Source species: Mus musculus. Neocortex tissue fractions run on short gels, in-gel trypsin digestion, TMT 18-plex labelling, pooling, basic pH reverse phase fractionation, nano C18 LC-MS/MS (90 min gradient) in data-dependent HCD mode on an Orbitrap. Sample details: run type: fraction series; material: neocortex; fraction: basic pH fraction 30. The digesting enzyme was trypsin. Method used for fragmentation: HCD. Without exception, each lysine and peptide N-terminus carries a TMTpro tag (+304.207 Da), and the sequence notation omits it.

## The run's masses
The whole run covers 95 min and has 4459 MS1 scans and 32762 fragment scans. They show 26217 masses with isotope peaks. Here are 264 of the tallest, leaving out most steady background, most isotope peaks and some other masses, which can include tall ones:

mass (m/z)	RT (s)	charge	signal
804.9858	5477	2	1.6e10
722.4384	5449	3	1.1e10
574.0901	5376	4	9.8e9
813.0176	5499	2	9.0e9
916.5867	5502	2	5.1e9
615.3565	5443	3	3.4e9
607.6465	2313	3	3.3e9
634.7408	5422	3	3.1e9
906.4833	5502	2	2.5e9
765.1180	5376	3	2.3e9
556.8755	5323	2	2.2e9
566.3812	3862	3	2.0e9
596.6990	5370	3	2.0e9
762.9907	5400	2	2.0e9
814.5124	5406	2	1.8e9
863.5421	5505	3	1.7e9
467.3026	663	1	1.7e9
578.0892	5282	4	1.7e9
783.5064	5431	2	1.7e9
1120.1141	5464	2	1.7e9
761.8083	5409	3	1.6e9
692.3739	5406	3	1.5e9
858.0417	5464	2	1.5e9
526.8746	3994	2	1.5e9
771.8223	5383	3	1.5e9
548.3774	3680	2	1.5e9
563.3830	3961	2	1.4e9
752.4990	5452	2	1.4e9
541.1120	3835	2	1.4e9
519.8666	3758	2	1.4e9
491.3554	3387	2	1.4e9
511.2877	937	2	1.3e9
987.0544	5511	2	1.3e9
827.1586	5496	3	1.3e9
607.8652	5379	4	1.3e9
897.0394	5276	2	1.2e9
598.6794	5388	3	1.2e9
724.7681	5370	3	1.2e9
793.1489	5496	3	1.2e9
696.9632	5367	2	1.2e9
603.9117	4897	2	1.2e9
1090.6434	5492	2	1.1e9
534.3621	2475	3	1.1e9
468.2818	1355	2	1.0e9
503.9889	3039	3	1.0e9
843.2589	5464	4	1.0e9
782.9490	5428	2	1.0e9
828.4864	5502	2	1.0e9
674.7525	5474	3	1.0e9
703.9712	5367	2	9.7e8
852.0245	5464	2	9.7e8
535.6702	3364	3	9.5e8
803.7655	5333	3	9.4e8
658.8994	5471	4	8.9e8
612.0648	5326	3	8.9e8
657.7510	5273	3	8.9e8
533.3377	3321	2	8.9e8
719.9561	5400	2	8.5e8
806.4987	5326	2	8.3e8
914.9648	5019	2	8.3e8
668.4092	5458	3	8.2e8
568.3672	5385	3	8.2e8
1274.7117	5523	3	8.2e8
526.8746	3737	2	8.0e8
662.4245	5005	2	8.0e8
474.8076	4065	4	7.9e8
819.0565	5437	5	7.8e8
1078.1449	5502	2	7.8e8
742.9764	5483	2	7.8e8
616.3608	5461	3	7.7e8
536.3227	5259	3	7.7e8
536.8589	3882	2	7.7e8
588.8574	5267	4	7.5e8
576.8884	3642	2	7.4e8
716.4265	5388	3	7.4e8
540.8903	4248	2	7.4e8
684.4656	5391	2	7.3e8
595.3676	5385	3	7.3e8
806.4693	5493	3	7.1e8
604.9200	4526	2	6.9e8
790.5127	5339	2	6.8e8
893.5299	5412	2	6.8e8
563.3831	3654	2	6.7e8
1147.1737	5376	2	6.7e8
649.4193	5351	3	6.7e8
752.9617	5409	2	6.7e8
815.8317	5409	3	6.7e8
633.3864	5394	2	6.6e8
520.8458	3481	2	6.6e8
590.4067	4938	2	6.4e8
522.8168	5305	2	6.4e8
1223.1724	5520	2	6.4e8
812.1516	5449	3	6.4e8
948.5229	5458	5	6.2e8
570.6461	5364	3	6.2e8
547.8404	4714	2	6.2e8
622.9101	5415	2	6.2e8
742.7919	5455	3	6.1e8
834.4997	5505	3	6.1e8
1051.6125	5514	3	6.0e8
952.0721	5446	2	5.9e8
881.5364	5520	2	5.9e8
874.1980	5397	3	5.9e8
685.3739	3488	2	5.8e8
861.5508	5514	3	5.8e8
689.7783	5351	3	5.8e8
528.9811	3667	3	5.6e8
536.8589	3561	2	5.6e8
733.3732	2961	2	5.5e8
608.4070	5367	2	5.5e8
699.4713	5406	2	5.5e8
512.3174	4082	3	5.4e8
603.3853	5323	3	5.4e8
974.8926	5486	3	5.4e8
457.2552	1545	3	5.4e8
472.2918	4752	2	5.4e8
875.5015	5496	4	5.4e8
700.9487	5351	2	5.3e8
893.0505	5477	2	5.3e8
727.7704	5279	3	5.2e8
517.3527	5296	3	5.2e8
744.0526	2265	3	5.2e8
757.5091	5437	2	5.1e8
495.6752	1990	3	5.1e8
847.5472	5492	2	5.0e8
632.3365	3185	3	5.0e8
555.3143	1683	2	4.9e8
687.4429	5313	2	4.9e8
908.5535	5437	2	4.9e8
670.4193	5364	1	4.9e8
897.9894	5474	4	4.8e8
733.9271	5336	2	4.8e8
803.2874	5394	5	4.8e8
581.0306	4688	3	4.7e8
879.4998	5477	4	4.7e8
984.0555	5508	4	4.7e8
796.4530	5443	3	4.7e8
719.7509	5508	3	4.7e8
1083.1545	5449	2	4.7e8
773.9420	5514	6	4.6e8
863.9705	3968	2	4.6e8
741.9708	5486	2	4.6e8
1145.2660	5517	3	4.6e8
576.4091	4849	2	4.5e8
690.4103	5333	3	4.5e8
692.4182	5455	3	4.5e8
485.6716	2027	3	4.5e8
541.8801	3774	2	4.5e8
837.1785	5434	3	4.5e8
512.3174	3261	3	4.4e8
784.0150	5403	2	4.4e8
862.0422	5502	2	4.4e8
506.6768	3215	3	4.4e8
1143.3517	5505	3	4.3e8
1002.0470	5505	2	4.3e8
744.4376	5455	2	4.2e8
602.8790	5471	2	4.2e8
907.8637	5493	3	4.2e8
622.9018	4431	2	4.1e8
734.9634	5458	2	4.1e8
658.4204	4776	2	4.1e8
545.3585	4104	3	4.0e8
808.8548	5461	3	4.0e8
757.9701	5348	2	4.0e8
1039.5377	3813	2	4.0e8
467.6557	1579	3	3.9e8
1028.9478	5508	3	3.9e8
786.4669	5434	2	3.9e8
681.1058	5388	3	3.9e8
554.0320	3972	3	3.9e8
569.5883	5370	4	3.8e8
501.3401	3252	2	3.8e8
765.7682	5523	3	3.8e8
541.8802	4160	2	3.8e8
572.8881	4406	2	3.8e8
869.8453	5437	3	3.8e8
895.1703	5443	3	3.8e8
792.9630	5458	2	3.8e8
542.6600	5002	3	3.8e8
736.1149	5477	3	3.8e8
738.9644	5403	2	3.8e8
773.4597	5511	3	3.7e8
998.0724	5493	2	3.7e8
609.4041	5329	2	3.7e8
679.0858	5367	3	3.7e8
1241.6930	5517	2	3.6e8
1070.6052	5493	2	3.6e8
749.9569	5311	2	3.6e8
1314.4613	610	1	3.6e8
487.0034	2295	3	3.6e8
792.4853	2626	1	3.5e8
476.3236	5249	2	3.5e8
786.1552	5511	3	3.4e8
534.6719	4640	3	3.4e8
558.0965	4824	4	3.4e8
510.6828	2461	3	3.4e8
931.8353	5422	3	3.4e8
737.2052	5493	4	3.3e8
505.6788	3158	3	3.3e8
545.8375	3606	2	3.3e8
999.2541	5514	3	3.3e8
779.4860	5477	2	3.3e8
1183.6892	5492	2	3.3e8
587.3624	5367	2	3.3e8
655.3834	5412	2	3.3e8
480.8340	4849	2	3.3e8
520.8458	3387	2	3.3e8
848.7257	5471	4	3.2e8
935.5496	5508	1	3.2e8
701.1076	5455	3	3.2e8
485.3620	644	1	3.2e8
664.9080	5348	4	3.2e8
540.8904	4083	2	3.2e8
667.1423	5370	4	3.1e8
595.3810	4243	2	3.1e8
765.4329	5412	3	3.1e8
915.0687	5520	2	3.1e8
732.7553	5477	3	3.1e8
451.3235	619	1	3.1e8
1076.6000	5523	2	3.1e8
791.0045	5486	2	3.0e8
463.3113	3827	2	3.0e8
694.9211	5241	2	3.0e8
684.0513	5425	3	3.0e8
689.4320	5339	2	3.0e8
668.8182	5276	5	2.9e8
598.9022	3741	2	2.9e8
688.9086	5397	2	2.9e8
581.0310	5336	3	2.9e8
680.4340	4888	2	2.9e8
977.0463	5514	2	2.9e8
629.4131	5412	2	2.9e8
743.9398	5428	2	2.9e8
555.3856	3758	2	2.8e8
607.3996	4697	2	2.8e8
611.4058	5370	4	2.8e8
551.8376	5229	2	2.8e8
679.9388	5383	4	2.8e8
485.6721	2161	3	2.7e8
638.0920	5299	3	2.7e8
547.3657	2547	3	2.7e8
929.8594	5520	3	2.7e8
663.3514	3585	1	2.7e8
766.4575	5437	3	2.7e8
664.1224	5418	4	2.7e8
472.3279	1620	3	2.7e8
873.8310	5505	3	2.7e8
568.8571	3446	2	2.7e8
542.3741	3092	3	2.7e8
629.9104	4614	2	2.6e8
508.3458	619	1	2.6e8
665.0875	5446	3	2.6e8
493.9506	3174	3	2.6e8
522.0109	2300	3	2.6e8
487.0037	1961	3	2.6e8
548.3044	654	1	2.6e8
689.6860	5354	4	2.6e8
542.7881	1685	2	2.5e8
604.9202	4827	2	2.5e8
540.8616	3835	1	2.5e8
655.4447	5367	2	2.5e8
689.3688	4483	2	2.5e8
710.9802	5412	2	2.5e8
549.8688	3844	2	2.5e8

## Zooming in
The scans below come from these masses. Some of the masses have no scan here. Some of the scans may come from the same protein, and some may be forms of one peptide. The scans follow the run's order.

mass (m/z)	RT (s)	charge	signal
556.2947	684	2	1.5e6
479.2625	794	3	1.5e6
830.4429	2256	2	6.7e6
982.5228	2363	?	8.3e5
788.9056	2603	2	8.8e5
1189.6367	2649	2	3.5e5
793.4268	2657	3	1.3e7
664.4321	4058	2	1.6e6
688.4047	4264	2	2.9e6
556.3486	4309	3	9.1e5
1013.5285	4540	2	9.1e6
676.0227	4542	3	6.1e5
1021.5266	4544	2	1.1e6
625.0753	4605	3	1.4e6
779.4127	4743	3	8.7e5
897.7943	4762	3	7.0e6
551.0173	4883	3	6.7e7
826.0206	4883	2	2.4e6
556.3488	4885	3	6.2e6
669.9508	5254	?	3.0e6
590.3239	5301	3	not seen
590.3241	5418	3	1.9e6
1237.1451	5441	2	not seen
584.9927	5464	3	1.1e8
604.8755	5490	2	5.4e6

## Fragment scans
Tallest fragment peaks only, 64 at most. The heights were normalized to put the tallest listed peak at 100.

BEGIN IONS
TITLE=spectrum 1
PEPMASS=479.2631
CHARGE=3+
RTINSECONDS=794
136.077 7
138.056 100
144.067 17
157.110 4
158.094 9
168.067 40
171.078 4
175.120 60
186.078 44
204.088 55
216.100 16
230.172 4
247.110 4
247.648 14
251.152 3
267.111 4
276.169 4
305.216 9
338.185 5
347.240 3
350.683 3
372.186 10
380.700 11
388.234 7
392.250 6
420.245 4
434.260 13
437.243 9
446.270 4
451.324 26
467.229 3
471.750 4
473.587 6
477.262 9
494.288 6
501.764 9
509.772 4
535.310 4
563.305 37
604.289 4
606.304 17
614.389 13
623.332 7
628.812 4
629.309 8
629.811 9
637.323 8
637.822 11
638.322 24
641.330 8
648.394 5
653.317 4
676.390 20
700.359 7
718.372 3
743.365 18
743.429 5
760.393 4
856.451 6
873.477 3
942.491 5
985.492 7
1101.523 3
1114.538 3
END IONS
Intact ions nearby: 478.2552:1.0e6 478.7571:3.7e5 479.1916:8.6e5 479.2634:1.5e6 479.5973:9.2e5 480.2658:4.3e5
Match: EEIHEYRR
Confidence: confident
Protein: Alpha-internexin (Ina, P46660)
Matched peaks: y1 175.12, y3 494.29, y3++ 247.65, y4 623.33, y5 760.39, y5++ 380.70, y6 873.48, y6++ 437.24, y7++ 501.76, b1 434.26, b2 563.31, b3 676.39, b5 942.49, b5++ 471.75, y1-H2O 157.11, y1-NH3 158.09, y3-NH3 477.26, y4-NH3 606.30, y5-NH3 743.37, y5-NH3++ 372.19, y6-NH3 856.45, y7-NH3 985.49, a2 535.31, a3 648.39, parent-NH3+++ 473.59, imm Y 136.08, whole tag 305.22

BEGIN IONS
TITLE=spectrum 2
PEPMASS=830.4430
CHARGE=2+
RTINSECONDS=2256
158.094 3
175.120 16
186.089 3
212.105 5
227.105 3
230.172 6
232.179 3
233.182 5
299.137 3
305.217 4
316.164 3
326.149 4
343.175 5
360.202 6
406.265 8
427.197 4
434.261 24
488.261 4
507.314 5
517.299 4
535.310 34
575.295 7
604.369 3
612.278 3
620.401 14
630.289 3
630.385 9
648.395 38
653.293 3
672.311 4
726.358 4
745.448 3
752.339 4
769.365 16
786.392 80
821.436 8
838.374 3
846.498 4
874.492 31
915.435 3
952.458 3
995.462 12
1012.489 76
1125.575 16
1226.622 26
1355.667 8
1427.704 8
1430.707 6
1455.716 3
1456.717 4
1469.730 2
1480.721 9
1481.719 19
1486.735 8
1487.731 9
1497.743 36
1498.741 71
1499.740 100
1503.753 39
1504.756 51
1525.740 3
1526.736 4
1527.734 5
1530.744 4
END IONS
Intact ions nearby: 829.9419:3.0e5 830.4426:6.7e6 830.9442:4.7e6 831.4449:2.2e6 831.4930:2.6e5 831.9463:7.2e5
Match: ETLPEPNSQGQR
Confidence: confident
Protein: Ubiquitin-like protein 3 (Ubl3, Q9Z2M6)
Matched peaks: y1 175.12, y3 360.20, y4 488.26, y5 575.30, y7 786.39, y8 915.44, y9 1012.49, y10 1125.58, y11 1226.62, b1 434.26, b2 535.31, b3 648.40, b4 745.45, b5 874.49, y1-NH3 158.09, y3-NH3 343.18, y6-NH3 672.31, y7-NH3 769.37, y9-NH3 995.46, b2-H2O 517.30, b3-H2O 630.39, a1 406.27, a2 507.31, a3 620.40, a5 846.50, parent-H2O++ 821.44, int QG 186.09, int PN 212.11, int PE 227.11, int PNS 299.14, int PNSQ 427.20, int PNSQGQ 612.28, int PEPNSQ 653.29, whole tag 305.22

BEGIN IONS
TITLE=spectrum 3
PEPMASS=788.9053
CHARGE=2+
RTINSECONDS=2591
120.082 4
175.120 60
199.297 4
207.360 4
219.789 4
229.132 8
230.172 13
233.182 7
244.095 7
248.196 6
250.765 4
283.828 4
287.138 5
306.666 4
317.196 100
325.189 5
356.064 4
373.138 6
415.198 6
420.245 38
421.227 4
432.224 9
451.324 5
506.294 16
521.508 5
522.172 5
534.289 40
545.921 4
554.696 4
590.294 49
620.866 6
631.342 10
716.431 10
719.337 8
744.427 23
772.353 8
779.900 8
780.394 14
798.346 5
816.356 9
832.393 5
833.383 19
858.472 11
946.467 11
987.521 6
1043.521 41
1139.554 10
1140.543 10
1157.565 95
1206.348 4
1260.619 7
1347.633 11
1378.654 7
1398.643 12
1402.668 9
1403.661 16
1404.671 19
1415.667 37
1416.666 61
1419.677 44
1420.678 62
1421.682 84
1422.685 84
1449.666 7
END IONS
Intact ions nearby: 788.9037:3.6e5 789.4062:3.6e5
Match: DNPLNEGTDAAR
Confidence: confident
Protein: Synaptogyrin-1 (Syngr1, O55100)
Matched peaks: y1 175.12, y3 317.20, y4 432.22, y6 590.29, y7 719.34, y8 833.38, y9 946.47, y10 1043.52, y11 1157.57, b1 420.25, b2 534.29, b3 631.34, b4 744.43, b5 858.47, b6 987.52, b9 1260.62, y2-NH3 229.13, y4-NH3 415.20, y6-NH3++ 287.14, y8-NH3 816.36, y11-H2O 1139.55, y11-NH3 1140.54, a2 506.29, a4 716.43, parent-H2O++ 779.90, parent-NH3++ 780.39, int NE 244.10, int NPL 325.19

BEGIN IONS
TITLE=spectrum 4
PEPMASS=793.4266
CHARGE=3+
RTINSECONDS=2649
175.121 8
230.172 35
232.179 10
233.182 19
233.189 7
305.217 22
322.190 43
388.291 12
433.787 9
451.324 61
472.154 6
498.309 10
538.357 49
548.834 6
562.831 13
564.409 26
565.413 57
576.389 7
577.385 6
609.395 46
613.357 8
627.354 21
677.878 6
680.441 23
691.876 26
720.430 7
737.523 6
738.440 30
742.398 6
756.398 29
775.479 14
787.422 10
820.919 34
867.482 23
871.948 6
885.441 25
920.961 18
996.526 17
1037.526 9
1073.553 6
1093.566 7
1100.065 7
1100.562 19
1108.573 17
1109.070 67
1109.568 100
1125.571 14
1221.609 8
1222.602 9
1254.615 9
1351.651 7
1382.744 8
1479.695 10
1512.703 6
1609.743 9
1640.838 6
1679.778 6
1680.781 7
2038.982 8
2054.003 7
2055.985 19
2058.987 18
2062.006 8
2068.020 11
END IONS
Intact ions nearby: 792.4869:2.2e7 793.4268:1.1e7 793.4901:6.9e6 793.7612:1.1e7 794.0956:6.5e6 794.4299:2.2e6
Match: KEEEEEEEEASK
Confidence: confident
Protein: Alpha-internexin (Ina, P46660)
Matched peaks: y1 451.32, y2 538.36, y3 609.40, y4 738.44, y5 867.48, y6 996.53, y7 1125.57, y8 1254.62, y10 1512.70, b1 737.52, b2++ 433.79, b3++ 498.31, b4++ 562.83, b5++ 627.35, b6 1382.74, b6++ 691.88, b7++ 756.40, b8 1640.84, b8++ 820.92, b9++ 885.44, b10++ 920.96, y4-H2O 720.43, parent-H2O+++ 787.42, whole tag 305.22

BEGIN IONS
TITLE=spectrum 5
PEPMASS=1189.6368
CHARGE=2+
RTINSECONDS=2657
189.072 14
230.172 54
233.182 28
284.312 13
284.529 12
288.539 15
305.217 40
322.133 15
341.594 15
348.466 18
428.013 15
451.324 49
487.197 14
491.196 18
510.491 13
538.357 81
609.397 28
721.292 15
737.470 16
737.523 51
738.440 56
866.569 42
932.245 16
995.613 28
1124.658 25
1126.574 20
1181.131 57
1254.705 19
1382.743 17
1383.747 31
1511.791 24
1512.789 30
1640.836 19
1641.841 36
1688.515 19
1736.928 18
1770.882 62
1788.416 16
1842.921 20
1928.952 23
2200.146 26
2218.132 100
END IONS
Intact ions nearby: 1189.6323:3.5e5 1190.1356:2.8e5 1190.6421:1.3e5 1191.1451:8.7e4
Same neutral mass as scan 4, at another charge and at about the same time. Recurring here: that scan's b1, b6, b8, y1, y2, y3 and y4.
Match: KEEEEEEEEASK
Confidence: confident
Protein: Alpha-internexin (Ina, P46660)
Matched peaks: y1 451.32, y2 538.36, y3 609.40, y4 738.44, b1 737.52, b2 866.57, b3 995.61, b4 1124.66, b6 1382.74, b7 1511.79, b8 1640.84, parent-NH3++ 1181.13, whole tag 305.22, b7 M+1 1512.79, b8 M+1 1641.84

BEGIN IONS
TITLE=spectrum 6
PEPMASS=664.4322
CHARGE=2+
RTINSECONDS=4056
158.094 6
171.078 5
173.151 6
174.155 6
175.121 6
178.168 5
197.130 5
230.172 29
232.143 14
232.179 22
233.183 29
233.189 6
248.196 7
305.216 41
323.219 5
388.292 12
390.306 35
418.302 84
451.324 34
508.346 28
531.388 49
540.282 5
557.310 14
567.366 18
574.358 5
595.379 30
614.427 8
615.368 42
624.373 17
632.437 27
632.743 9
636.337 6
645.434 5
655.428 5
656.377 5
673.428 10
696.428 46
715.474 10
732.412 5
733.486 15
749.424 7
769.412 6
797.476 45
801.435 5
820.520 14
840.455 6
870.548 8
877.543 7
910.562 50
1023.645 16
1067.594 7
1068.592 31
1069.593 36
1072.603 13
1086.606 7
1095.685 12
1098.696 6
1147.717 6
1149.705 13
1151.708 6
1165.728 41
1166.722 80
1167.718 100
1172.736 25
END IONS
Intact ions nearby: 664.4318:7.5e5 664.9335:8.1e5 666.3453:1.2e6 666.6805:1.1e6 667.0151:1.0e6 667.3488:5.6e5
Match: LLTTSGK
Confidence: confident
Protein: Leucine zipper putative tumor suppressor 3 (Lzts3, A2AHG0)
Matched peaks: y1 451.32, y2 508.35, y3 595.38, y4 696.43, y5 797.48, y6 910.56, b1 418.30, b2 531.39, b3 632.44, b4 733.49, b5 820.52, b6 877.54, b3-H2O 614.43, b4-H2O 715.47, a1 390.31, parent-H2O++ 655.43, whole tag 305.22

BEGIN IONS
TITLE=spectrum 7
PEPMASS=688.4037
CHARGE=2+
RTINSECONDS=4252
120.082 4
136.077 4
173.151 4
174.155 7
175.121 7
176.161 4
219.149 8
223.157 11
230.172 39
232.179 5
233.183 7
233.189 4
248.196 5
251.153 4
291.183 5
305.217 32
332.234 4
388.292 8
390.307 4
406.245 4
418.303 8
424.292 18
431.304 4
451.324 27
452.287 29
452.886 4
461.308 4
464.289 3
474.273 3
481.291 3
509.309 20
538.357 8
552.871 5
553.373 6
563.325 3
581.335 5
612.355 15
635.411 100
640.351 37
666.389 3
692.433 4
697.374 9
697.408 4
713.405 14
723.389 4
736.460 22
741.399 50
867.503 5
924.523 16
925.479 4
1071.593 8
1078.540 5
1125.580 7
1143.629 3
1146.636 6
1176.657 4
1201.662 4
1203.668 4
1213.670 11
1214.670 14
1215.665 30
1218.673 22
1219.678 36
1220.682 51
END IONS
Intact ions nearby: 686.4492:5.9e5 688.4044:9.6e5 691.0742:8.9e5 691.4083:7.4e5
Match: FGMTPSK
Confidence: confident
Protein: Transitional endoplasmic reticulum ATPase (Vcp, Q01853)
Matched peaks: y1 451.32, y2 538.36, y3 635.41, y4 736.46, y5 867.50, y6 924.52, b1 452.29, b2 509.31, b3 640.35, b4 741.40, b6 925.48, b4-H2O 723.39, a1 424.29, a3 612.36, a4 713.41, imm F 120.08, whole tag 305.22

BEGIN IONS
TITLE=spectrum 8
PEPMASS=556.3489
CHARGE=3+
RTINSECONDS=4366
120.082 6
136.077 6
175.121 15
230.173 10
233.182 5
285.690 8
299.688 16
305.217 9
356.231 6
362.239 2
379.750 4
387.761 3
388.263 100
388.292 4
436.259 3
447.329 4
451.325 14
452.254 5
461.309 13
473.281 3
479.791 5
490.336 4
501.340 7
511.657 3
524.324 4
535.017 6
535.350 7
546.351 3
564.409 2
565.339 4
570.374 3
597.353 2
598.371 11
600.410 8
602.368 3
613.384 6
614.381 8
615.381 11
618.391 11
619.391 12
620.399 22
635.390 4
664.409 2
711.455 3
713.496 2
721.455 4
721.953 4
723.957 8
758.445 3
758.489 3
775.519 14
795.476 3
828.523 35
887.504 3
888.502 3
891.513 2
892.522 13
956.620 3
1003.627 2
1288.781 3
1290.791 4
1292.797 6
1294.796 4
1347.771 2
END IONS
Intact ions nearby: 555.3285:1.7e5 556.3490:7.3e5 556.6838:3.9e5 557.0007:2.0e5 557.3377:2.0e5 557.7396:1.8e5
Match: M[Oxidation]LVIDPAKR
Confidence: confident
Protein: a variant or close relative of Mitogen-activated protein kinase 9 (Mapk9, Q9WTU6)
Matched peaks: y1 175.12, y4 775.52, y4++ 388.26, y6 1003.63, b1 452.25, b2 565.34, b3 664.41, b5 892.52, y4-NH3 758.49, y4-NH3++ 379.75, b2-CH4SO 501.34, b3-CH4SO 600.41, b4-CH4SO 713.50, b5-CH4SO 828.52, parent-CH4SO+++ 535.02, whole tag 305.22, parent-CH4SO+++ M+1 535.35

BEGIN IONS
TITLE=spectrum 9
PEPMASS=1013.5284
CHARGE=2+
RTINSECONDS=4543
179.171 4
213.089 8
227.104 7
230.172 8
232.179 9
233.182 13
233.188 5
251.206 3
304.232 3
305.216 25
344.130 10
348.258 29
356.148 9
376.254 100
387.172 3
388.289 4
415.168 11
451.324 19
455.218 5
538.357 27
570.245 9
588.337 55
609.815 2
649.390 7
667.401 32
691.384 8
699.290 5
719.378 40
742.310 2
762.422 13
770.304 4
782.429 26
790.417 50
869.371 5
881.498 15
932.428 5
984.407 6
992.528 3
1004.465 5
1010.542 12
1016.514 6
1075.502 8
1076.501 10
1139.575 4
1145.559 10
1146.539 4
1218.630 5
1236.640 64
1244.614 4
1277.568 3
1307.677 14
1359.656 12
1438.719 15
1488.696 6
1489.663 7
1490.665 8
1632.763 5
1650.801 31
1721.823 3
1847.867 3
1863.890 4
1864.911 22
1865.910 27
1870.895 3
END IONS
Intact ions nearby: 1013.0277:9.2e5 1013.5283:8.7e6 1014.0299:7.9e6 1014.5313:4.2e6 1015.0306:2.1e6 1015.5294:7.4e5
Match: APDMAPEEVDESK
Confidence: confident
Protein: Neurabin-2 (Ppp1r9b, Q6R891)
Matched peaks: y1 451.32, y2 538.36, y3 667.40, y4 782.43, y5 881.50, y6 1010.54, y8 1236.64, y9 1307.68, y10 1438.72, y12 1650.80, b1 376.25, b3 588.34, b4 719.38, b5 790.42, b7 1016.51, b8 1145.56, b10 1359.66, b11 1488.70, y3-H2O 649.39, y6-H2O 992.53, y8-H2O 1218.63, y8-H2O++ 609.82, a1 348.26, a4 691.38, a5 762.42, int PD 213.09, int PE 227.10, int PDM 344.13, int PEE 356.15, int PDMA 415.17, int PEEV 455.22, int PEEVD 570.25, int PEEVDE 699.29, whole tag 305.22

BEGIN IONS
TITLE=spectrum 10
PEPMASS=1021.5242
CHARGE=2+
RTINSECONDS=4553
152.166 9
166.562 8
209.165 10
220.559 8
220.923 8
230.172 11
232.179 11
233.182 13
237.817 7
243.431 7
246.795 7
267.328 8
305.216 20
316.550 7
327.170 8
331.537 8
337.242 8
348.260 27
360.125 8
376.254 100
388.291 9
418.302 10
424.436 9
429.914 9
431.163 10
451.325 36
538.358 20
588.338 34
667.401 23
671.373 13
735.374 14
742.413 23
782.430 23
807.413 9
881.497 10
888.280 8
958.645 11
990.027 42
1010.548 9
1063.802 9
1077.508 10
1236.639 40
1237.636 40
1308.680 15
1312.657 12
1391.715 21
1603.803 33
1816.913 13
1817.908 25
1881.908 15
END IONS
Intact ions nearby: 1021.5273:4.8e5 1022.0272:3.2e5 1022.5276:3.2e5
Against scan 9, the neutral mass is about 15.99 Da heavier. Recurring here: that scan's b3, y1, y2, y3, y4, y5, y6 and y8. Shifted by that mass: scan 9's b4 to 735.37.
Match: APDM[Oxidation]APEEVDESK
Confidence: confident
Protein: Neurabin-2 (Ppp1r9b, Q6R891)
Matched peaks: y1 451.33, y2 538.36, y3 667.40, y4 782.43, y5 881.50, y6 1010.55, y8 1236.64, b1 376.25, b3 588.34, b4 735.37, b4-CH4SO 671.37, b5-CH4SO 742.41, a1 348.26, int PDM[Oxidation] 360.13, int PDM[Oxidation]A 431.16, whole tag 305.22, y8 M+1 1237.64

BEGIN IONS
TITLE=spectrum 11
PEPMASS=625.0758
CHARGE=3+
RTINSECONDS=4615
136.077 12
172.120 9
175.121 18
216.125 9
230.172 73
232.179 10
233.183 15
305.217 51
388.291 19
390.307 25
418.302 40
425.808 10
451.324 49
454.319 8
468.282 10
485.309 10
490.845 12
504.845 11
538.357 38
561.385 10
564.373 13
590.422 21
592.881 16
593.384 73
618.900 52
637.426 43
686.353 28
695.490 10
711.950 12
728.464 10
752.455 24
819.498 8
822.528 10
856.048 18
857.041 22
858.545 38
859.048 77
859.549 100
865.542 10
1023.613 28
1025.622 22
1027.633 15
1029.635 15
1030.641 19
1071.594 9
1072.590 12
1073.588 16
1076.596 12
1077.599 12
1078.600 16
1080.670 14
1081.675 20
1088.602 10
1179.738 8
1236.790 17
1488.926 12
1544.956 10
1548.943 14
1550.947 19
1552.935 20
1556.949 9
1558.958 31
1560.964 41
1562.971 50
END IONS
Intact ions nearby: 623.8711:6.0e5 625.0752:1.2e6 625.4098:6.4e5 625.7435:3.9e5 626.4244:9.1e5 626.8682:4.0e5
Match: LKGTIDVSK
Confidence: confident
Protein: DNA polymerase delta subunit 2 (Pold2, O35654)
Matched peaks: y1 451.32, y2 538.36, y3 637.43, y4 752.46, y5 865.54, y7 1023.61, y8++ 728.46, b1 418.30, b2++ 425.81, b3++ 454.32, b4++ 504.85, b5++ 561.39, b6 1236.79, b6++ 618.90, b8++ 711.95, a1 390.31, whole tag 305.22

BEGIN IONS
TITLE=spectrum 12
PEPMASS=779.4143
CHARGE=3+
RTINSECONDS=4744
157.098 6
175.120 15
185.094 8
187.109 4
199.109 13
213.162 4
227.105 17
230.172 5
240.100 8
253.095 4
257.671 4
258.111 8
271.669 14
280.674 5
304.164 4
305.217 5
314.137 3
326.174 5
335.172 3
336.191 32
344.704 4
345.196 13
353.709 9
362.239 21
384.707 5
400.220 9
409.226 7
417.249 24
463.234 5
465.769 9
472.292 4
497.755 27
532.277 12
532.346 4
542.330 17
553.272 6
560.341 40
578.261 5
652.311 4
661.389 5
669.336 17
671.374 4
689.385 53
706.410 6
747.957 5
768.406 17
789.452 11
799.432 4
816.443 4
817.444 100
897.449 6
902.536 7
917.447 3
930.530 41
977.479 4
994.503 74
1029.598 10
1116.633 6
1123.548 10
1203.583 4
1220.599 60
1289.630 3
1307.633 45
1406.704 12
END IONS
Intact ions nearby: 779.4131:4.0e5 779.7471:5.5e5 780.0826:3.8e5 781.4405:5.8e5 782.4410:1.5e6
Match: GPTEQLVSPEPEVHDIER
Confidence: confident
Protein: Protein phosphatase 1A (Ppm1a, P49443)
Matched peaks: y1 175.12, y2 304.16, y3 417.25, y4 532.28, y5 669.34, y5++ 335.17, y6 768.41, y6++ 384.71, y7 897.45, y8 994.50, y8++ 497.76, y9 1123.55, y10 1220.60, y11 1307.63, y12 1406.70, b1 362.24, b3 560.34, b4 689.39, b5 817.44, b6 930.53, b7 1029.60, b8 1116.63, y3-NH3 400.22, y5-NH3 652.31, y8-NH3 977.48, y9-H2O++ 553.27, y10-NH3 1203.58, y11-H2O 1289.63, b3-H2O 542.33, b4-H2O 671.37, b5-H2O 799.43, a3 532.35, a4 661.39, a5 789.45, a6 902.54, int SP-CO 157.10, int SP 185.09, int VS 187.11, int PT 199.11, int LV 213.16, int PE 227.11, int EQ-H2O 240.10, int HD 253.10, int EQ 258.11, int SPE 314.14, int PEV 326.17, int PEVH 463.23, int PEVHD 578.26, whole tag 305.22

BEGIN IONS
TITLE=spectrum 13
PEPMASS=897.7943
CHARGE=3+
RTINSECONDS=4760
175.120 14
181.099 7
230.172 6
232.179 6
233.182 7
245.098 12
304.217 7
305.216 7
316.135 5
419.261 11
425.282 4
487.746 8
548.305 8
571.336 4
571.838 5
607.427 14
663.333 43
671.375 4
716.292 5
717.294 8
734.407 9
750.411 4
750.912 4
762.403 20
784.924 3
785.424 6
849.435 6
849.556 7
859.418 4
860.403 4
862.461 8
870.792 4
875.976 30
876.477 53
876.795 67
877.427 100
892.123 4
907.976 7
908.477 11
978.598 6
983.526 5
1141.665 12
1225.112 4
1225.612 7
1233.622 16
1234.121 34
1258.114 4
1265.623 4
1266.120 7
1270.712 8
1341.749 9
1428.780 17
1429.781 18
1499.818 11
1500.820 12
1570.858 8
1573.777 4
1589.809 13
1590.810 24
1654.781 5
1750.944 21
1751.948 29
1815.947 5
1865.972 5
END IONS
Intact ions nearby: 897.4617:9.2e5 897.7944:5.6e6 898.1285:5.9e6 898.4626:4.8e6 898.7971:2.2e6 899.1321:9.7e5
Match: NEDVDPM[Oxidation]AASAEYELEKR
Confidence: confident
Protein: Neurabin-2 (Ppp1r9b, Q6R891)
Matched peaks: y1 175.12, y2 607.43, y2++ 304.22, y4 849.56, y4++ 425.28, y5 978.60, y6 1141.67, y6++ 571.34, y7 1270.71, y8 1341.75, y8++ 671.38, y9 1428.78, y10 1499.82, y10++ 750.41, y11 1570.86, y13++ 907.98, b1 419.26, b2 548.31, b3 663.33, b4 762.40, b5 877.43, y13-CH4SO 1750.94, y13-CH4SO++ 875.98, y14-CH4SO 1865.97, b5-H2O 859.42, b5-NH3 860.40, a4 734.41, a5 849.44, parent-NH3+++ 892.12, int PM[Oxidation] 245.10, int PM[Oxidation]A 316.14, whole tag 305.22, y6++ M+1 571.84, y10++ M+1 750.91, y13-CH4SO++ M+1 876.48, y13++ M+1 908.48, y9 M+1 1429.78, y10 M+1 1500.82, y13-CH4SO M+1 1751.95

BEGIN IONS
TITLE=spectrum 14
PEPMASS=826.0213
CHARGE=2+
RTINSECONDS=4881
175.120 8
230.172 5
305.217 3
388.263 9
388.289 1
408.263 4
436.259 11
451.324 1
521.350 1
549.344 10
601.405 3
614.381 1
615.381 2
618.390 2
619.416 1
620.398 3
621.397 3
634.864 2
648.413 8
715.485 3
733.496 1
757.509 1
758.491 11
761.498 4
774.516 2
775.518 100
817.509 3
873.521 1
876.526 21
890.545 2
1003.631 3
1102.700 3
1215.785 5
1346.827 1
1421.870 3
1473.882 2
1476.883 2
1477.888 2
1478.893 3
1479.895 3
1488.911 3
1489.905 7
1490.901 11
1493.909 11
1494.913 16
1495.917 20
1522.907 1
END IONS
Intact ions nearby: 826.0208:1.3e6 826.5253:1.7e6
Against scan 8, this peptide measures about 16.00 Da lighter. The peaks in common include scan 8's y1, y4, y4++ and y6. Shifted by that mass: scan 8's b1 to 436.26, b2 to 549.34, b3 to 648.41, b5 to 876.53.
Match: MLVIDPAKR
Confidence: confident
Protein: a variant or close relative of Mitogen-activated protein kinase 9 (Mapk9, Q9WTU6)
Matched peaks: y1 175.12, y4 775.52, y4++ 388.26, y5 890.55, y6 1003.63, y7 1102.70, y8 1215.79, b1 436.26, b2 549.34, b3 648.41, b4 761.50, b5 876.53, y4-H2O 757.51, y4-NH3 758.49, y5-NH3 873.52, a1 408.26, a2 521.35, parent-NH3++ 817.51, int PAK 601.41, whole tag 305.22

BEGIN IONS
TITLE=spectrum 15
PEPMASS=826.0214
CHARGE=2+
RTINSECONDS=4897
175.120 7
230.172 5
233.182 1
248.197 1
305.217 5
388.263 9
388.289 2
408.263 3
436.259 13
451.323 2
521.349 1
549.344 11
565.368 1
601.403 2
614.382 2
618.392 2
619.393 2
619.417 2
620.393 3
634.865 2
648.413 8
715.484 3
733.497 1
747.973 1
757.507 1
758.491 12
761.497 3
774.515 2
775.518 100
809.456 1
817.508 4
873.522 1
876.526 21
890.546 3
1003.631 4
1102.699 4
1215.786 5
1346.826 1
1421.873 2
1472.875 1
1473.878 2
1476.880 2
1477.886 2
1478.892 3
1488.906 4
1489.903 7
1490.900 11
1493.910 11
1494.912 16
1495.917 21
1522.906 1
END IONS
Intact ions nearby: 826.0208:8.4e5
The same precursor as scan 14 and at about the same time. Recurring here: scan 14's b5, y1, y4, y4++, y5, y6, y7 and y8.
Match: MLVIDPAKR
Confidence: confident
Protein: a variant or close relative of Mitogen-activated protein kinase 9 (Mapk9, Q9WTU6)
Matched peaks: y1 175.12, y4 775.52, y4++ 388.26, y5 890.55, y6 1003.63, y7 1102.70, y8 1215.79, b1 436.26, b2 549.34, b3 648.41, b4 761.50, b5 876.53, y4-H2O 757.51, y4-NH3 758.49, y5-NH3 873.52, a1 408.26, a2 521.35, parent-NH3++ 817.51, int PAK 601.40, whole tag 305.22

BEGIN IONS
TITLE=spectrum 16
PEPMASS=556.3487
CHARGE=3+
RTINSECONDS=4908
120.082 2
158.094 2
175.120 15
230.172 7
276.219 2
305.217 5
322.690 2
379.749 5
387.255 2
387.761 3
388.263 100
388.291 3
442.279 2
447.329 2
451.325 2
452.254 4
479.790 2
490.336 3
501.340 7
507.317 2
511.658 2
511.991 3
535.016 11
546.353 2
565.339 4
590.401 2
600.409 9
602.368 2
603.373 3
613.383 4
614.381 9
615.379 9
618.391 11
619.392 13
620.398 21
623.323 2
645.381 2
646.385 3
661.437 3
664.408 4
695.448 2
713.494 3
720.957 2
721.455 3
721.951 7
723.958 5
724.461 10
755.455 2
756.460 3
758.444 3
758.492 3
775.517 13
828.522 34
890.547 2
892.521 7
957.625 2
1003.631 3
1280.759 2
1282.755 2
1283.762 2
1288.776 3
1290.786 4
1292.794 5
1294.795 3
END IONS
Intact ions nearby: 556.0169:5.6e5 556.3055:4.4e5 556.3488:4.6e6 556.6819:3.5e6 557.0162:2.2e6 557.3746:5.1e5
The same precursor as scan 8, but 9 min later. Recurring here: that scan's b1, b2, b3, b5, y1, y4, y4++ and y6.
Match: M[Oxidation]LVIDPAKR
Confidence: confident
Protein: a variant or close relative of Mitogen-activated protein kinase 9 (Mapk9, Q9WTU6)
Matched peaks: y1 175.12, y4 775.52, y4++ 388.26, y5 890.55, y6 1003.63, b1 452.25, b2 565.34, b3 664.41, b5 892.52, y1-NH3 158.09, y2-NH3 590.40, y3-NH3 661.44, y4-NH3 758.49, y4-NH3++ 379.75, b2-CH4SO 501.34, b3-CH4SO 600.41, b4-CH4SO 713.49, b5-CH4SO 828.52, parent-CH4SO+++ 535.02, whole tag 305.22

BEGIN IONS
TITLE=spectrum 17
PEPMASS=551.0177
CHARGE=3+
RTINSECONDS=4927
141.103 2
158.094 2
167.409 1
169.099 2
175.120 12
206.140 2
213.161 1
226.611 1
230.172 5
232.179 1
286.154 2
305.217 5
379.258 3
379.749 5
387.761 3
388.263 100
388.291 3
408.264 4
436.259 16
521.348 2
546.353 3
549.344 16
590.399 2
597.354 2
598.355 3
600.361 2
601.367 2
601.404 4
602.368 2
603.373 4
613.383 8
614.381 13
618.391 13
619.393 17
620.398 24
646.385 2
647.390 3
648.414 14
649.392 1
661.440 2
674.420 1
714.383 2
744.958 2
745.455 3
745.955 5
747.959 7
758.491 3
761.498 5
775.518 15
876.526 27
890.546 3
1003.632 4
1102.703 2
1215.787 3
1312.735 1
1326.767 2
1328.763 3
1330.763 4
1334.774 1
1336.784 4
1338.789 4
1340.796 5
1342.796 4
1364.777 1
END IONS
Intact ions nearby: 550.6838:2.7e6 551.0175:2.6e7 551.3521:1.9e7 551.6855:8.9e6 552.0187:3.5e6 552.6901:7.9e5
The same neutral mass as scan 15, in a different charge state and at about the same time. Recurring here: scan 15's b5, y1, y4, y4++, y5, y6, y7 and y8.
Match: MLVIDPAKR
Confidence: confident
Protein: a variant or close relative of Mitogen-activated protein kinase 9 (Mapk9, Q9WTU6)
Matched peaks: y1 175.12, y4 775.52, y4++ 388.26, y5 890.55, y6 1003.63, y7 1102.70, y8 1215.79, b1 436.26, b2 549.34, b3 648.41, b4 761.50, b5 876.53, y1-NH3 158.09, y2-NH3 590.40, y3-NH3 661.44, y4-NH3 758.49, y4-NH3++ 379.75, a1 408.26, a2 521.35, int PA-CO 141.10, int PA 169.10, int LV 213.16, int PAK 601.40, whole tag 305.22

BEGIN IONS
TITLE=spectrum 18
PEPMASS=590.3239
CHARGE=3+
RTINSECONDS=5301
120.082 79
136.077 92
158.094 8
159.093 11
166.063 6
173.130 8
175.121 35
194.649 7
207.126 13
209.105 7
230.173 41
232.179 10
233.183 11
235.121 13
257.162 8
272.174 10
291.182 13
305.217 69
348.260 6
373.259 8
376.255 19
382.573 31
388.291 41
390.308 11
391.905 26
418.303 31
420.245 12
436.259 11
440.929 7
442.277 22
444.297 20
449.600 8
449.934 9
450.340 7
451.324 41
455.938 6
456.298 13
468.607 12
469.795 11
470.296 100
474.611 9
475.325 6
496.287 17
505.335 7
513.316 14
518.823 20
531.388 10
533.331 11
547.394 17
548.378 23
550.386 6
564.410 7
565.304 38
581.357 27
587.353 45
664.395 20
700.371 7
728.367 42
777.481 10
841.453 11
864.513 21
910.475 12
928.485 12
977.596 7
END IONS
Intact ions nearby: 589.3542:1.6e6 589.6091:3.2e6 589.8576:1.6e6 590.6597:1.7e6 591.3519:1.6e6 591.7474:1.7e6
Match: MEYLSLM[Oxidation]HAVVR
Confidence: confident
Protein: NCK-interacting protein with SH3 domain (Nckipsd, Q9ESJ4)
Matched peaks: y1 175.12, y3 373.26, y4 444.30, y5 581.36, y5++ 291.18, b1 436.26, b2 565.30, b3 728.37, b4 841.45, b5 928.49, y1-NH3 158.09, y2-NH3 257.16, y6-CH4SO 664.40, y7-CH4SO 777.48, y8-CH4SO 864.51, y9-CH4SO 977.60, b5-H2O 910.48, a3 700.37, imm Y 136.08, whole tag 305.22

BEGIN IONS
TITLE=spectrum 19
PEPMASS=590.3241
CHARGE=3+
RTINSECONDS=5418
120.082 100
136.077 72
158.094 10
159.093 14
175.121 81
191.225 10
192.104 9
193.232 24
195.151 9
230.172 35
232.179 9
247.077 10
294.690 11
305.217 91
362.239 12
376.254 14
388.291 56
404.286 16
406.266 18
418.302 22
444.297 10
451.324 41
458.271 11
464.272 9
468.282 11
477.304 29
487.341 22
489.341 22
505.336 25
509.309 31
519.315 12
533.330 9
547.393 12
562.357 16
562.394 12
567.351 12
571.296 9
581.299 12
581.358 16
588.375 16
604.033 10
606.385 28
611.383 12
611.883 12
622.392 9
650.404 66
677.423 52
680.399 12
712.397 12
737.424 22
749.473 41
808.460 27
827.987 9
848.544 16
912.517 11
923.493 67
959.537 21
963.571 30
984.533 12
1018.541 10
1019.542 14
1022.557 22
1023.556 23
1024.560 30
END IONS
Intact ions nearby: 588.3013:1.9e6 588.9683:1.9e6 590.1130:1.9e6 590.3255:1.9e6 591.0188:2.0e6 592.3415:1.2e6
Same precursor as scan 18, but 2 min later. A modification may sit on another residue here, which would move the fragments between the two sites. Recurring here: scan 18's y1, y4 and y5.
Match: M[Oxidation]EYLSLMHAVVR
Confidence: confident
Protein: NCK-interacting protein with SH3 domain (Nckipsd, Q9ESJ4)
Matched peaks: y1 175.12, y4 444.30, y5 581.36, y6 712.40, y8 912.52, b2 581.30, y1-NH3 158.09, y7-NH3 808.46, imm Y 136.08, whole tag 305.22

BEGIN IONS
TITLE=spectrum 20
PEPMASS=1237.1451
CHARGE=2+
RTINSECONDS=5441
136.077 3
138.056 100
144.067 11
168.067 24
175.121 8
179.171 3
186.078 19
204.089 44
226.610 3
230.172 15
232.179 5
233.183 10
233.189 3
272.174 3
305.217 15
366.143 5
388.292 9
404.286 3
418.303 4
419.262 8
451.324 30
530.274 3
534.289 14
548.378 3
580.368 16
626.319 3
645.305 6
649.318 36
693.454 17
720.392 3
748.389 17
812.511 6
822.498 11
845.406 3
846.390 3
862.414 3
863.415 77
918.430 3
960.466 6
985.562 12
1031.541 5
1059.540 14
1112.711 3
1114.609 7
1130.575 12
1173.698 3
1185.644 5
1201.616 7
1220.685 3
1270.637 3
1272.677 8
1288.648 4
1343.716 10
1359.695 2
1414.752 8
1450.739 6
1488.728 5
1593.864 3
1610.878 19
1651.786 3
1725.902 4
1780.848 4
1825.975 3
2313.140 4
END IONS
Match: NDDVDPVAASAEYELEK
Confidence: confident
Protein: Neurabin-1 (Ppp1r9a, H3BJD6)
Matched peaks: y1 451.32, y2 580.37, y3 693.45, y4 822.50, y5 985.56, y6 1114.61, y7 1185.64, y8 1272.68, y9 1343.72, y10 1414.75, y12 1610.88, y13 1725.90, b1 419.26, b2 534.29, b3 649.32, b4 748.39, b5 863.42, b6 960.47, b7 1059.54, b8 1130.58, b9 1201.62, b10 1288.65, b11 1359.70, b12 1488.73, b13 1651.79, b14 1780.85, b5-H2O 845.41, b5-NH3 846.39, b10-H2O 1270.64, a4 720.39, a7 1031.54, imm Y 136.08, whole tag 305.22

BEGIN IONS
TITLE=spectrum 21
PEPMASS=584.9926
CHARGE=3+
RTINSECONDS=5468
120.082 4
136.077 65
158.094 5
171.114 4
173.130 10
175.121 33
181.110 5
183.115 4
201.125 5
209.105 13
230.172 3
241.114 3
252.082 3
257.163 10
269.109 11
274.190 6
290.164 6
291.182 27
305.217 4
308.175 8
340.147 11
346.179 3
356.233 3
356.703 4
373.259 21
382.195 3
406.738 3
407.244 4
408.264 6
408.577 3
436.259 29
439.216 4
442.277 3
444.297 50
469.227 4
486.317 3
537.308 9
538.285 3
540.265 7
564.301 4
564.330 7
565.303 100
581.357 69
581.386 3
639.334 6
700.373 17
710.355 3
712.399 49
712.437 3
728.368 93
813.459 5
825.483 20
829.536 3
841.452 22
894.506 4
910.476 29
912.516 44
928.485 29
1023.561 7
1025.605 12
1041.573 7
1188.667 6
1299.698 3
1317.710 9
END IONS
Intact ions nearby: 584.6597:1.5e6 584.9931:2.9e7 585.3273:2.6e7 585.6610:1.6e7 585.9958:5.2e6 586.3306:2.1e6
Compared with scan 18, the neutral mass is about 15.99 Da lighter. Shared peaks include that scan's b3, b4, b5, y1, y3, y4, y5 and y5++.
Match: MEYLSLMHAVVR
Confidence: confident
Protein: NCK-interacting protein with SH3 domain (Nckipsd, Q9ESJ4)
Matched peaks: y1 175.12, y2 274.19, y3 373.26, y4 444.30, y5 581.36, y5++ 291.18, y6 712.40, y6++ 356.70, y7 825.48, y8 912.52, y9 1025.61, y10 1188.67, y11 1317.71, b1 436.26, b2 565.30, b3 728.37, b4 841.45, b5 928.49, b6 1041.57, y1-NH3 158.09, y2-NH3 257.16, y3-NH3 356.23, y5-NH3 564.33, y8-H2O 894.51, y11-H2O 1299.70, b3-H2O 710.36, b5-H2O 910.48, b6-H2O 1023.56, a1 408.26, a2 537.31, a3 700.37, a4 813.46, int AV 171.11, int LS-CO 173.13, int HA-CO 181.11, int LS-H2O 183.12, int LS 201.13, int HA 209.11, int MH-CO 241.11, int MH 269.11, int HAV 308.18, int MHA 340.15, int LMH 382.20, int HAVV 407.24, int MHAV 439.22, int SLMH 469.23, imm Y 136.08, whole tag 305.22

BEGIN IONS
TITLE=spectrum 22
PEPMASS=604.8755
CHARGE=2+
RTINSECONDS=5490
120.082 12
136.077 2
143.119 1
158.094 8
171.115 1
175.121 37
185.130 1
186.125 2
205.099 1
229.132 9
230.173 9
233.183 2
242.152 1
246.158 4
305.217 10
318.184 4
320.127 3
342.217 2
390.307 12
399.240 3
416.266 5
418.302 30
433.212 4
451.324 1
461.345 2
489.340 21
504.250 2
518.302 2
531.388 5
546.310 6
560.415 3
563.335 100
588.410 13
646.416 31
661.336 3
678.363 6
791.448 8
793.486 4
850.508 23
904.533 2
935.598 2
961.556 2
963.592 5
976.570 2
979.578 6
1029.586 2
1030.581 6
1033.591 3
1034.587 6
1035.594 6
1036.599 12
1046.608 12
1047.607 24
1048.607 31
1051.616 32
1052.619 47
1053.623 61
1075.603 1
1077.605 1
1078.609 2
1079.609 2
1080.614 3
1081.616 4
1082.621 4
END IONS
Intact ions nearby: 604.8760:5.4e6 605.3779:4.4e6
Match: ILDFGLAR
Confidence: likely
Competing matches: IIDFGLAR (unlikely); LIDFGLAR (unlikely)
I/L variants: identical fragment masses.
Protein: Mitogen-activated protein kinase 9 (Mapk9, Q9WTU6) (or a close relative)
Matched peaks (best match): y1 175.12, y2 246.16, y4 416.27, y5 563.34, y6 678.36, y7 791.45, b1 418.30, b2 531.39, b3 646.42, b4 793.49, b5 850.51, b6 963.59, y1-NH3 158.09, y2-NH3 229.13, y3-NH3 342.22, y4-NH3 399.24, y5-NH3 546.31, y6-NH3 661.34, a1 390.31, a6 935.60, int GL-CO 143.12, int GL 171.12, int LA 185.13, int FG 205.10, int GLA 242.15, int FGL 318.18, int DFG 320.13, int LDFG 433.21, imm F 120.08, whole tag 305.22

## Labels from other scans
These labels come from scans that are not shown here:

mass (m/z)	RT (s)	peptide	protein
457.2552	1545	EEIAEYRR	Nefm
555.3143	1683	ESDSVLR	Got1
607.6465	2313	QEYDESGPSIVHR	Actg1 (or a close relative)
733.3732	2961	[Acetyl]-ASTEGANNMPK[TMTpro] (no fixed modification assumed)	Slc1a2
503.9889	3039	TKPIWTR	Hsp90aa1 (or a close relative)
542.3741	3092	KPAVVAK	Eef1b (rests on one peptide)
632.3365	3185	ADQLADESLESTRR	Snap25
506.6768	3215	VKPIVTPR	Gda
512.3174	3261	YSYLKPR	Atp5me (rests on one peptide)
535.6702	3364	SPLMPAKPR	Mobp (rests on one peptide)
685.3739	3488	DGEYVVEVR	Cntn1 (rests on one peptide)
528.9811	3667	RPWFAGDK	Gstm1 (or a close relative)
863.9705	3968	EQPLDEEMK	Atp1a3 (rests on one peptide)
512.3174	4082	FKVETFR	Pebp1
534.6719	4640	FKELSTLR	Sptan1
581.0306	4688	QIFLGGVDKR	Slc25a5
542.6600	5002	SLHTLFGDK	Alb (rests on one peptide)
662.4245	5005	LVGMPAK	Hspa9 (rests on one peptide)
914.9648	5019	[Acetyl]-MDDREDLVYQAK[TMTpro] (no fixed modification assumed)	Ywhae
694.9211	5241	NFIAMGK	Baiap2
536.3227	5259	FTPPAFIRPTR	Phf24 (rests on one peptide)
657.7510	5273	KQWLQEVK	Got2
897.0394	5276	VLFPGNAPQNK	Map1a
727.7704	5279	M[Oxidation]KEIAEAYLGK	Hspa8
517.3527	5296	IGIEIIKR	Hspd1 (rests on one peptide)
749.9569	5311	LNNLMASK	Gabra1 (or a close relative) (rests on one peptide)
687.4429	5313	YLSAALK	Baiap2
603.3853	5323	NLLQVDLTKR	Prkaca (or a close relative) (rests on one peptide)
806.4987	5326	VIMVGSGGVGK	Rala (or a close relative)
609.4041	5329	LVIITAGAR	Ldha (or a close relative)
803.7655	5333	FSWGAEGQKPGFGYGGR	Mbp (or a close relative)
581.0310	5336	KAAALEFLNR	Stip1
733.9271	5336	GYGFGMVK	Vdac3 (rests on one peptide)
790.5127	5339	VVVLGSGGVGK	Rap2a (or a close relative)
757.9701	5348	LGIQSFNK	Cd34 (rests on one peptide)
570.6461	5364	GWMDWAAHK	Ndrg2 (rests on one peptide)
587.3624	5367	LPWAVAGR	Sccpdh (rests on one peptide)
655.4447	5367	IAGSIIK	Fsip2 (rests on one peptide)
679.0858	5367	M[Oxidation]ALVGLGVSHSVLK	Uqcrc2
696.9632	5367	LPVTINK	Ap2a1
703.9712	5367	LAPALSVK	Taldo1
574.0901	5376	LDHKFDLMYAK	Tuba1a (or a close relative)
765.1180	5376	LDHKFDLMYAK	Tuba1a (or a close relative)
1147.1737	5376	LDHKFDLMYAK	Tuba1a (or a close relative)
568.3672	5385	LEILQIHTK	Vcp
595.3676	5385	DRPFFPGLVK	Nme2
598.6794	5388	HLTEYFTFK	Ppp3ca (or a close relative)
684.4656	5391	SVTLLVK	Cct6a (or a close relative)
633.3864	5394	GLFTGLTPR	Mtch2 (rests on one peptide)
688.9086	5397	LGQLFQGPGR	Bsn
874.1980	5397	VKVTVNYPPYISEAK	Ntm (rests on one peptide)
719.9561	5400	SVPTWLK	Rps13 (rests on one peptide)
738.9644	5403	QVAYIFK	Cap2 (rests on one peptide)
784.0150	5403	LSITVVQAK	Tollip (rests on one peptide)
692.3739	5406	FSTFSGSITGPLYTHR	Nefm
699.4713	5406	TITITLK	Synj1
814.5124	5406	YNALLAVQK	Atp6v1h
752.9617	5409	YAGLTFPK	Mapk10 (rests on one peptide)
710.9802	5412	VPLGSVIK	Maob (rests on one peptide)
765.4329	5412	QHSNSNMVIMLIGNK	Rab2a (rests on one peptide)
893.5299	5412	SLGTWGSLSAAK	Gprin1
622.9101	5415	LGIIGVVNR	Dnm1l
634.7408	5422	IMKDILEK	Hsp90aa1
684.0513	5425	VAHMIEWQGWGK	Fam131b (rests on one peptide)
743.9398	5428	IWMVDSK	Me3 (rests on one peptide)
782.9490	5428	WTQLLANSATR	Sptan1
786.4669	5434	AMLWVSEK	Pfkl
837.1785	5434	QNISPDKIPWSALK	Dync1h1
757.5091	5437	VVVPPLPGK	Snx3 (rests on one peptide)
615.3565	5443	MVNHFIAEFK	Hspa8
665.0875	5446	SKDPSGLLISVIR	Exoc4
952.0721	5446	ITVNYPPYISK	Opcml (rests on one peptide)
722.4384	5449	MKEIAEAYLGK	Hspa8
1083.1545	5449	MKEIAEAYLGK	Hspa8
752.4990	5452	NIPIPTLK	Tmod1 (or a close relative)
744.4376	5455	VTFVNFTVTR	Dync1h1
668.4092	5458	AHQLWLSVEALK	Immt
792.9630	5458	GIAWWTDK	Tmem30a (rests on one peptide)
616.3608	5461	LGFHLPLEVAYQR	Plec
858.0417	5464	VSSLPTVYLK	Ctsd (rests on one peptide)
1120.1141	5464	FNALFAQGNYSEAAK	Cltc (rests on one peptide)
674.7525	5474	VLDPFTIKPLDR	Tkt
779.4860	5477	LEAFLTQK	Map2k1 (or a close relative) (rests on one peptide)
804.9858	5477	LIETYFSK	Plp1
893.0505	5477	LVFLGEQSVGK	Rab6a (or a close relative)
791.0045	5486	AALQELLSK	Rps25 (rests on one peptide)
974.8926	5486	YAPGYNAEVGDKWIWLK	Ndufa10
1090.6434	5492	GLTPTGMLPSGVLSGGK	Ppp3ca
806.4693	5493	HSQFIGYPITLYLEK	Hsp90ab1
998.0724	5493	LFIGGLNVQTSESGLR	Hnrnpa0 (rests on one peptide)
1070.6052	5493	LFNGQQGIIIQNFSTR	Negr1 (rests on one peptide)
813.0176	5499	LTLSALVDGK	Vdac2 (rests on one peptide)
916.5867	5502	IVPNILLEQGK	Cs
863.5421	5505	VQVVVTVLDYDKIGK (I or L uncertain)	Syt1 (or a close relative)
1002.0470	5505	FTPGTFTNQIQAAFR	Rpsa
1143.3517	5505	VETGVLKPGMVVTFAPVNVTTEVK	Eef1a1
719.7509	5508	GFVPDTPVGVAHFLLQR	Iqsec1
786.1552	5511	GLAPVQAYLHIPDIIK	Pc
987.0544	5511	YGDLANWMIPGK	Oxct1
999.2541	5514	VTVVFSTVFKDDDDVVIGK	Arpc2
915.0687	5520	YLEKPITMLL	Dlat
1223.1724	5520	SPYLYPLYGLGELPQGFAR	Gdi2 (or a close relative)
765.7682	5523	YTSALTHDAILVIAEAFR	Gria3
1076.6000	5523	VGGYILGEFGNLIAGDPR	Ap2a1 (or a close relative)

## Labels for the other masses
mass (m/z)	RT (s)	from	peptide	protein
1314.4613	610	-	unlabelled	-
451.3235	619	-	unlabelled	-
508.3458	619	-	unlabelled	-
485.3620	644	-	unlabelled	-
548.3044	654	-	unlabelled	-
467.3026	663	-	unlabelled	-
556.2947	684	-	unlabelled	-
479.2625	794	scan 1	EEIHEYRR	Ina
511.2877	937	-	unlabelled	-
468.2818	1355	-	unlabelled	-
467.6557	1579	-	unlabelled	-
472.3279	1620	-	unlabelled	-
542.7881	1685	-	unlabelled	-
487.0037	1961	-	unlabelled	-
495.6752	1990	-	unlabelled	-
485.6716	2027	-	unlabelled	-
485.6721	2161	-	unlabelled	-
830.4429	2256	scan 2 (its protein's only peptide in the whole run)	ETLPEPNSQGQR	Ubl3 (rests on one peptide)
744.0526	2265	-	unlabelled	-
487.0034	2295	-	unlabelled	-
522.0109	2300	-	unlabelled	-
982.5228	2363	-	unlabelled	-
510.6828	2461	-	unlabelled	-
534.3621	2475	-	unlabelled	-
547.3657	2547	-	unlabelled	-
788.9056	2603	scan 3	DNPLNEGTDAAR	Syngr1
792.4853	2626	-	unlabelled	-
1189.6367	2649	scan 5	KEEEEEEEEASK	Ina
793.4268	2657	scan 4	KEEEEEEEEASK	Ina
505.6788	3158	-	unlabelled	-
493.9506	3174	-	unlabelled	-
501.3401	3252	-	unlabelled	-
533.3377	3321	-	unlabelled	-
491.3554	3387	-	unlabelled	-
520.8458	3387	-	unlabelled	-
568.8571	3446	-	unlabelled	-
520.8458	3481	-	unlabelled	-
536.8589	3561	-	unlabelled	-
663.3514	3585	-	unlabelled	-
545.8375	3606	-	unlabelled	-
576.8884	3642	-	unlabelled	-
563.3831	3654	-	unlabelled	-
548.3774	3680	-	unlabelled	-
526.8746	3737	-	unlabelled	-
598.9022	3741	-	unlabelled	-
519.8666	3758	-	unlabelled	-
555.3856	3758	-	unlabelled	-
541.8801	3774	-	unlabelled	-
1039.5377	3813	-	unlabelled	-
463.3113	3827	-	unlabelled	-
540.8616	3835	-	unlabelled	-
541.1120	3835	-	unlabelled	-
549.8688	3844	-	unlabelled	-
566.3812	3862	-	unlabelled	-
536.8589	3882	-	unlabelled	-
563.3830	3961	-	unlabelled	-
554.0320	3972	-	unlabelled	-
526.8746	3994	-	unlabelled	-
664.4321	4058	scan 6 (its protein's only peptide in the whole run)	LLTTSGK	Lzts3 (rests on one peptide)
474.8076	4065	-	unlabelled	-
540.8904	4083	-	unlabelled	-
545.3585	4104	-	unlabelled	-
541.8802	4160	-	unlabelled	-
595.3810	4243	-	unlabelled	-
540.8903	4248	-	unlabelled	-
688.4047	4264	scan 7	FGMTPSK	Vcp
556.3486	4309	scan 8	M[Oxidation]LVIDPAKR	a variant or close relative of Mapk9
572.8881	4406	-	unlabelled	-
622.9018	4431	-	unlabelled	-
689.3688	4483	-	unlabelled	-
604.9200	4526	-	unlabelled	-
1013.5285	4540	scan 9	APDMAPEEVDESK	Ppp1r9b
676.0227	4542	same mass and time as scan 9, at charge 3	APDMAPEEVDESK	Ppp1r9b
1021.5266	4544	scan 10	APDM[Oxidation]APEEVDESK	Ppp1r9b
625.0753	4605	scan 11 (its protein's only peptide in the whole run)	LKGTIDVSK	Pold2 (rests on one peptide)
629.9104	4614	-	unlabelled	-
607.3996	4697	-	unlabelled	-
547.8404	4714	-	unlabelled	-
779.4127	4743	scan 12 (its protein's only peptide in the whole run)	GPTEQLVSPEPEVHDIER	Ppm1a (rests on one peptide)
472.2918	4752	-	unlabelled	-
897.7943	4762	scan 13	NEDVDPM[Oxidation]AASAEYELEKR	Ppp1r9b
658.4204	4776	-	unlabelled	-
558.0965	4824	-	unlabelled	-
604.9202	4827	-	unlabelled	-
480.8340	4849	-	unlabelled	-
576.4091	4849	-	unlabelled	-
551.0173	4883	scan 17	MLVIDPAKR	a variant or close relative of Mapk9
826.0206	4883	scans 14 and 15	MLVIDPAKR	a variant or close relative of Mapk9
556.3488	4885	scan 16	M[Oxidation]LVIDPAKR	a variant or close relative of Mapk9
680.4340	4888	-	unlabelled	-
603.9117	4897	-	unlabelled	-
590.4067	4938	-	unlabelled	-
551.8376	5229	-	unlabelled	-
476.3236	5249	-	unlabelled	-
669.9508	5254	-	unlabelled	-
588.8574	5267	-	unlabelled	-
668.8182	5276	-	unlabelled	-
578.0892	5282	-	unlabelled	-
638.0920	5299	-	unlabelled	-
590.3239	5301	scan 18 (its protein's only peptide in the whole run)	MEYLSLM[Oxidation]HAVVR	Nckipsd (rests on one peptide)
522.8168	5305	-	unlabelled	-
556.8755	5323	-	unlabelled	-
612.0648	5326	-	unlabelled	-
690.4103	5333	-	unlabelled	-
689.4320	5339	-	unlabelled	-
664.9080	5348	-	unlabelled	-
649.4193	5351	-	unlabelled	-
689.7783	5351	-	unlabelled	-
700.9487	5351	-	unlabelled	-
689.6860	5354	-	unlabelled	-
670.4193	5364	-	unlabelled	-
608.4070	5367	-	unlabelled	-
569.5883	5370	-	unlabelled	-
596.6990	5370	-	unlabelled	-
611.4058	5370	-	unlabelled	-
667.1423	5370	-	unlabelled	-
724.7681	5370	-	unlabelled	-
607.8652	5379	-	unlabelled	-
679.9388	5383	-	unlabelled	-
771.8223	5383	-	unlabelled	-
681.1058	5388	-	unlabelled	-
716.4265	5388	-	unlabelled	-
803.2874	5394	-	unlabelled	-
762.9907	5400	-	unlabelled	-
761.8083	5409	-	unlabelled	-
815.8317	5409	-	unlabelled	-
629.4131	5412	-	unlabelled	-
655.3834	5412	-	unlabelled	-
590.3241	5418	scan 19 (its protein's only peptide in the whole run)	M[Oxidation]EYLSLMHAVVR	Nckipsd (rests on one peptide)
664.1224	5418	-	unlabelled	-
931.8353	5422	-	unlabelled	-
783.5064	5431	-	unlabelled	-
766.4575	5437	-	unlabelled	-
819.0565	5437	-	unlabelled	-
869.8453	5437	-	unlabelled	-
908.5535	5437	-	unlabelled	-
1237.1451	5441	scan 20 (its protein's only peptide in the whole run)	NDDVDPVAASAEYELEK	Ppp1r9a (rests on one peptide)
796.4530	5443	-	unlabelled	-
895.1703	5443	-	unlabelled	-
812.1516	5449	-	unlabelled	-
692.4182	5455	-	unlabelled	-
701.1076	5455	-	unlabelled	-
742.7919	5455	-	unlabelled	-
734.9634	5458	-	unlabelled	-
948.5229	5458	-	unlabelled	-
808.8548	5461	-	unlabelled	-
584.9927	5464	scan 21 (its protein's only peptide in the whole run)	MEYLSLMHAVVR	Nckipsd (rests on one peptide)
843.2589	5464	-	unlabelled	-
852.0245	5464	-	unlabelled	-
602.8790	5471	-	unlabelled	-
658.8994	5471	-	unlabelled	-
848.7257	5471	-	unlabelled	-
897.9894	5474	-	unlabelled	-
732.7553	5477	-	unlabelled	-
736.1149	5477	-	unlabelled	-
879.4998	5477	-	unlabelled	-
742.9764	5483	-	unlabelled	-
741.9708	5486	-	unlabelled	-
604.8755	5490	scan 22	ILDFGLAR (I or L uncertain)	Mapk9 (or a close relative)
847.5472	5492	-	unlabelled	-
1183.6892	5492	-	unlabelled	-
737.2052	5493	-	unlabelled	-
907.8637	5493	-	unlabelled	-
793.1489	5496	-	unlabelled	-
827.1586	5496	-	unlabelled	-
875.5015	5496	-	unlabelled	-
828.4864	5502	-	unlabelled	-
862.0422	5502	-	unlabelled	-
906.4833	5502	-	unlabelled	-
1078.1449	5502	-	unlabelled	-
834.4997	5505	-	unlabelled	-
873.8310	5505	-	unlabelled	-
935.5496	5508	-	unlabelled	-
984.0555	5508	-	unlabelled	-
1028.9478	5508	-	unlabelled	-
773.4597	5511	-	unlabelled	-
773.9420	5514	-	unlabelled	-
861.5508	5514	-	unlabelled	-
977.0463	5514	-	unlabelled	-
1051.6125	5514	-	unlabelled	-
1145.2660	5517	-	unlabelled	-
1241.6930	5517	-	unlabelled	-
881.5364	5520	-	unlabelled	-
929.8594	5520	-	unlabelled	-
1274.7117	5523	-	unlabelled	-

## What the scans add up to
- Scans 1, 4 and 5: 2 peptides of Alpha-internexin (Ina, P46660). These scans cover residues 310-317 and 448-459 of its 501 residues.
- Scans 8, 14, 15, 16, 17 and 22: 2 peptides of Mitogen-activated protein kinase 9 (Mapk9, Q9WTU6) or of its close relatives.
- Scans 9, 10 and 13: 2 peptides of Neurabin-2 (Ppp1r9b, Q6R891). These scans cover residues 371-383 and 471-488 of its 817 residues.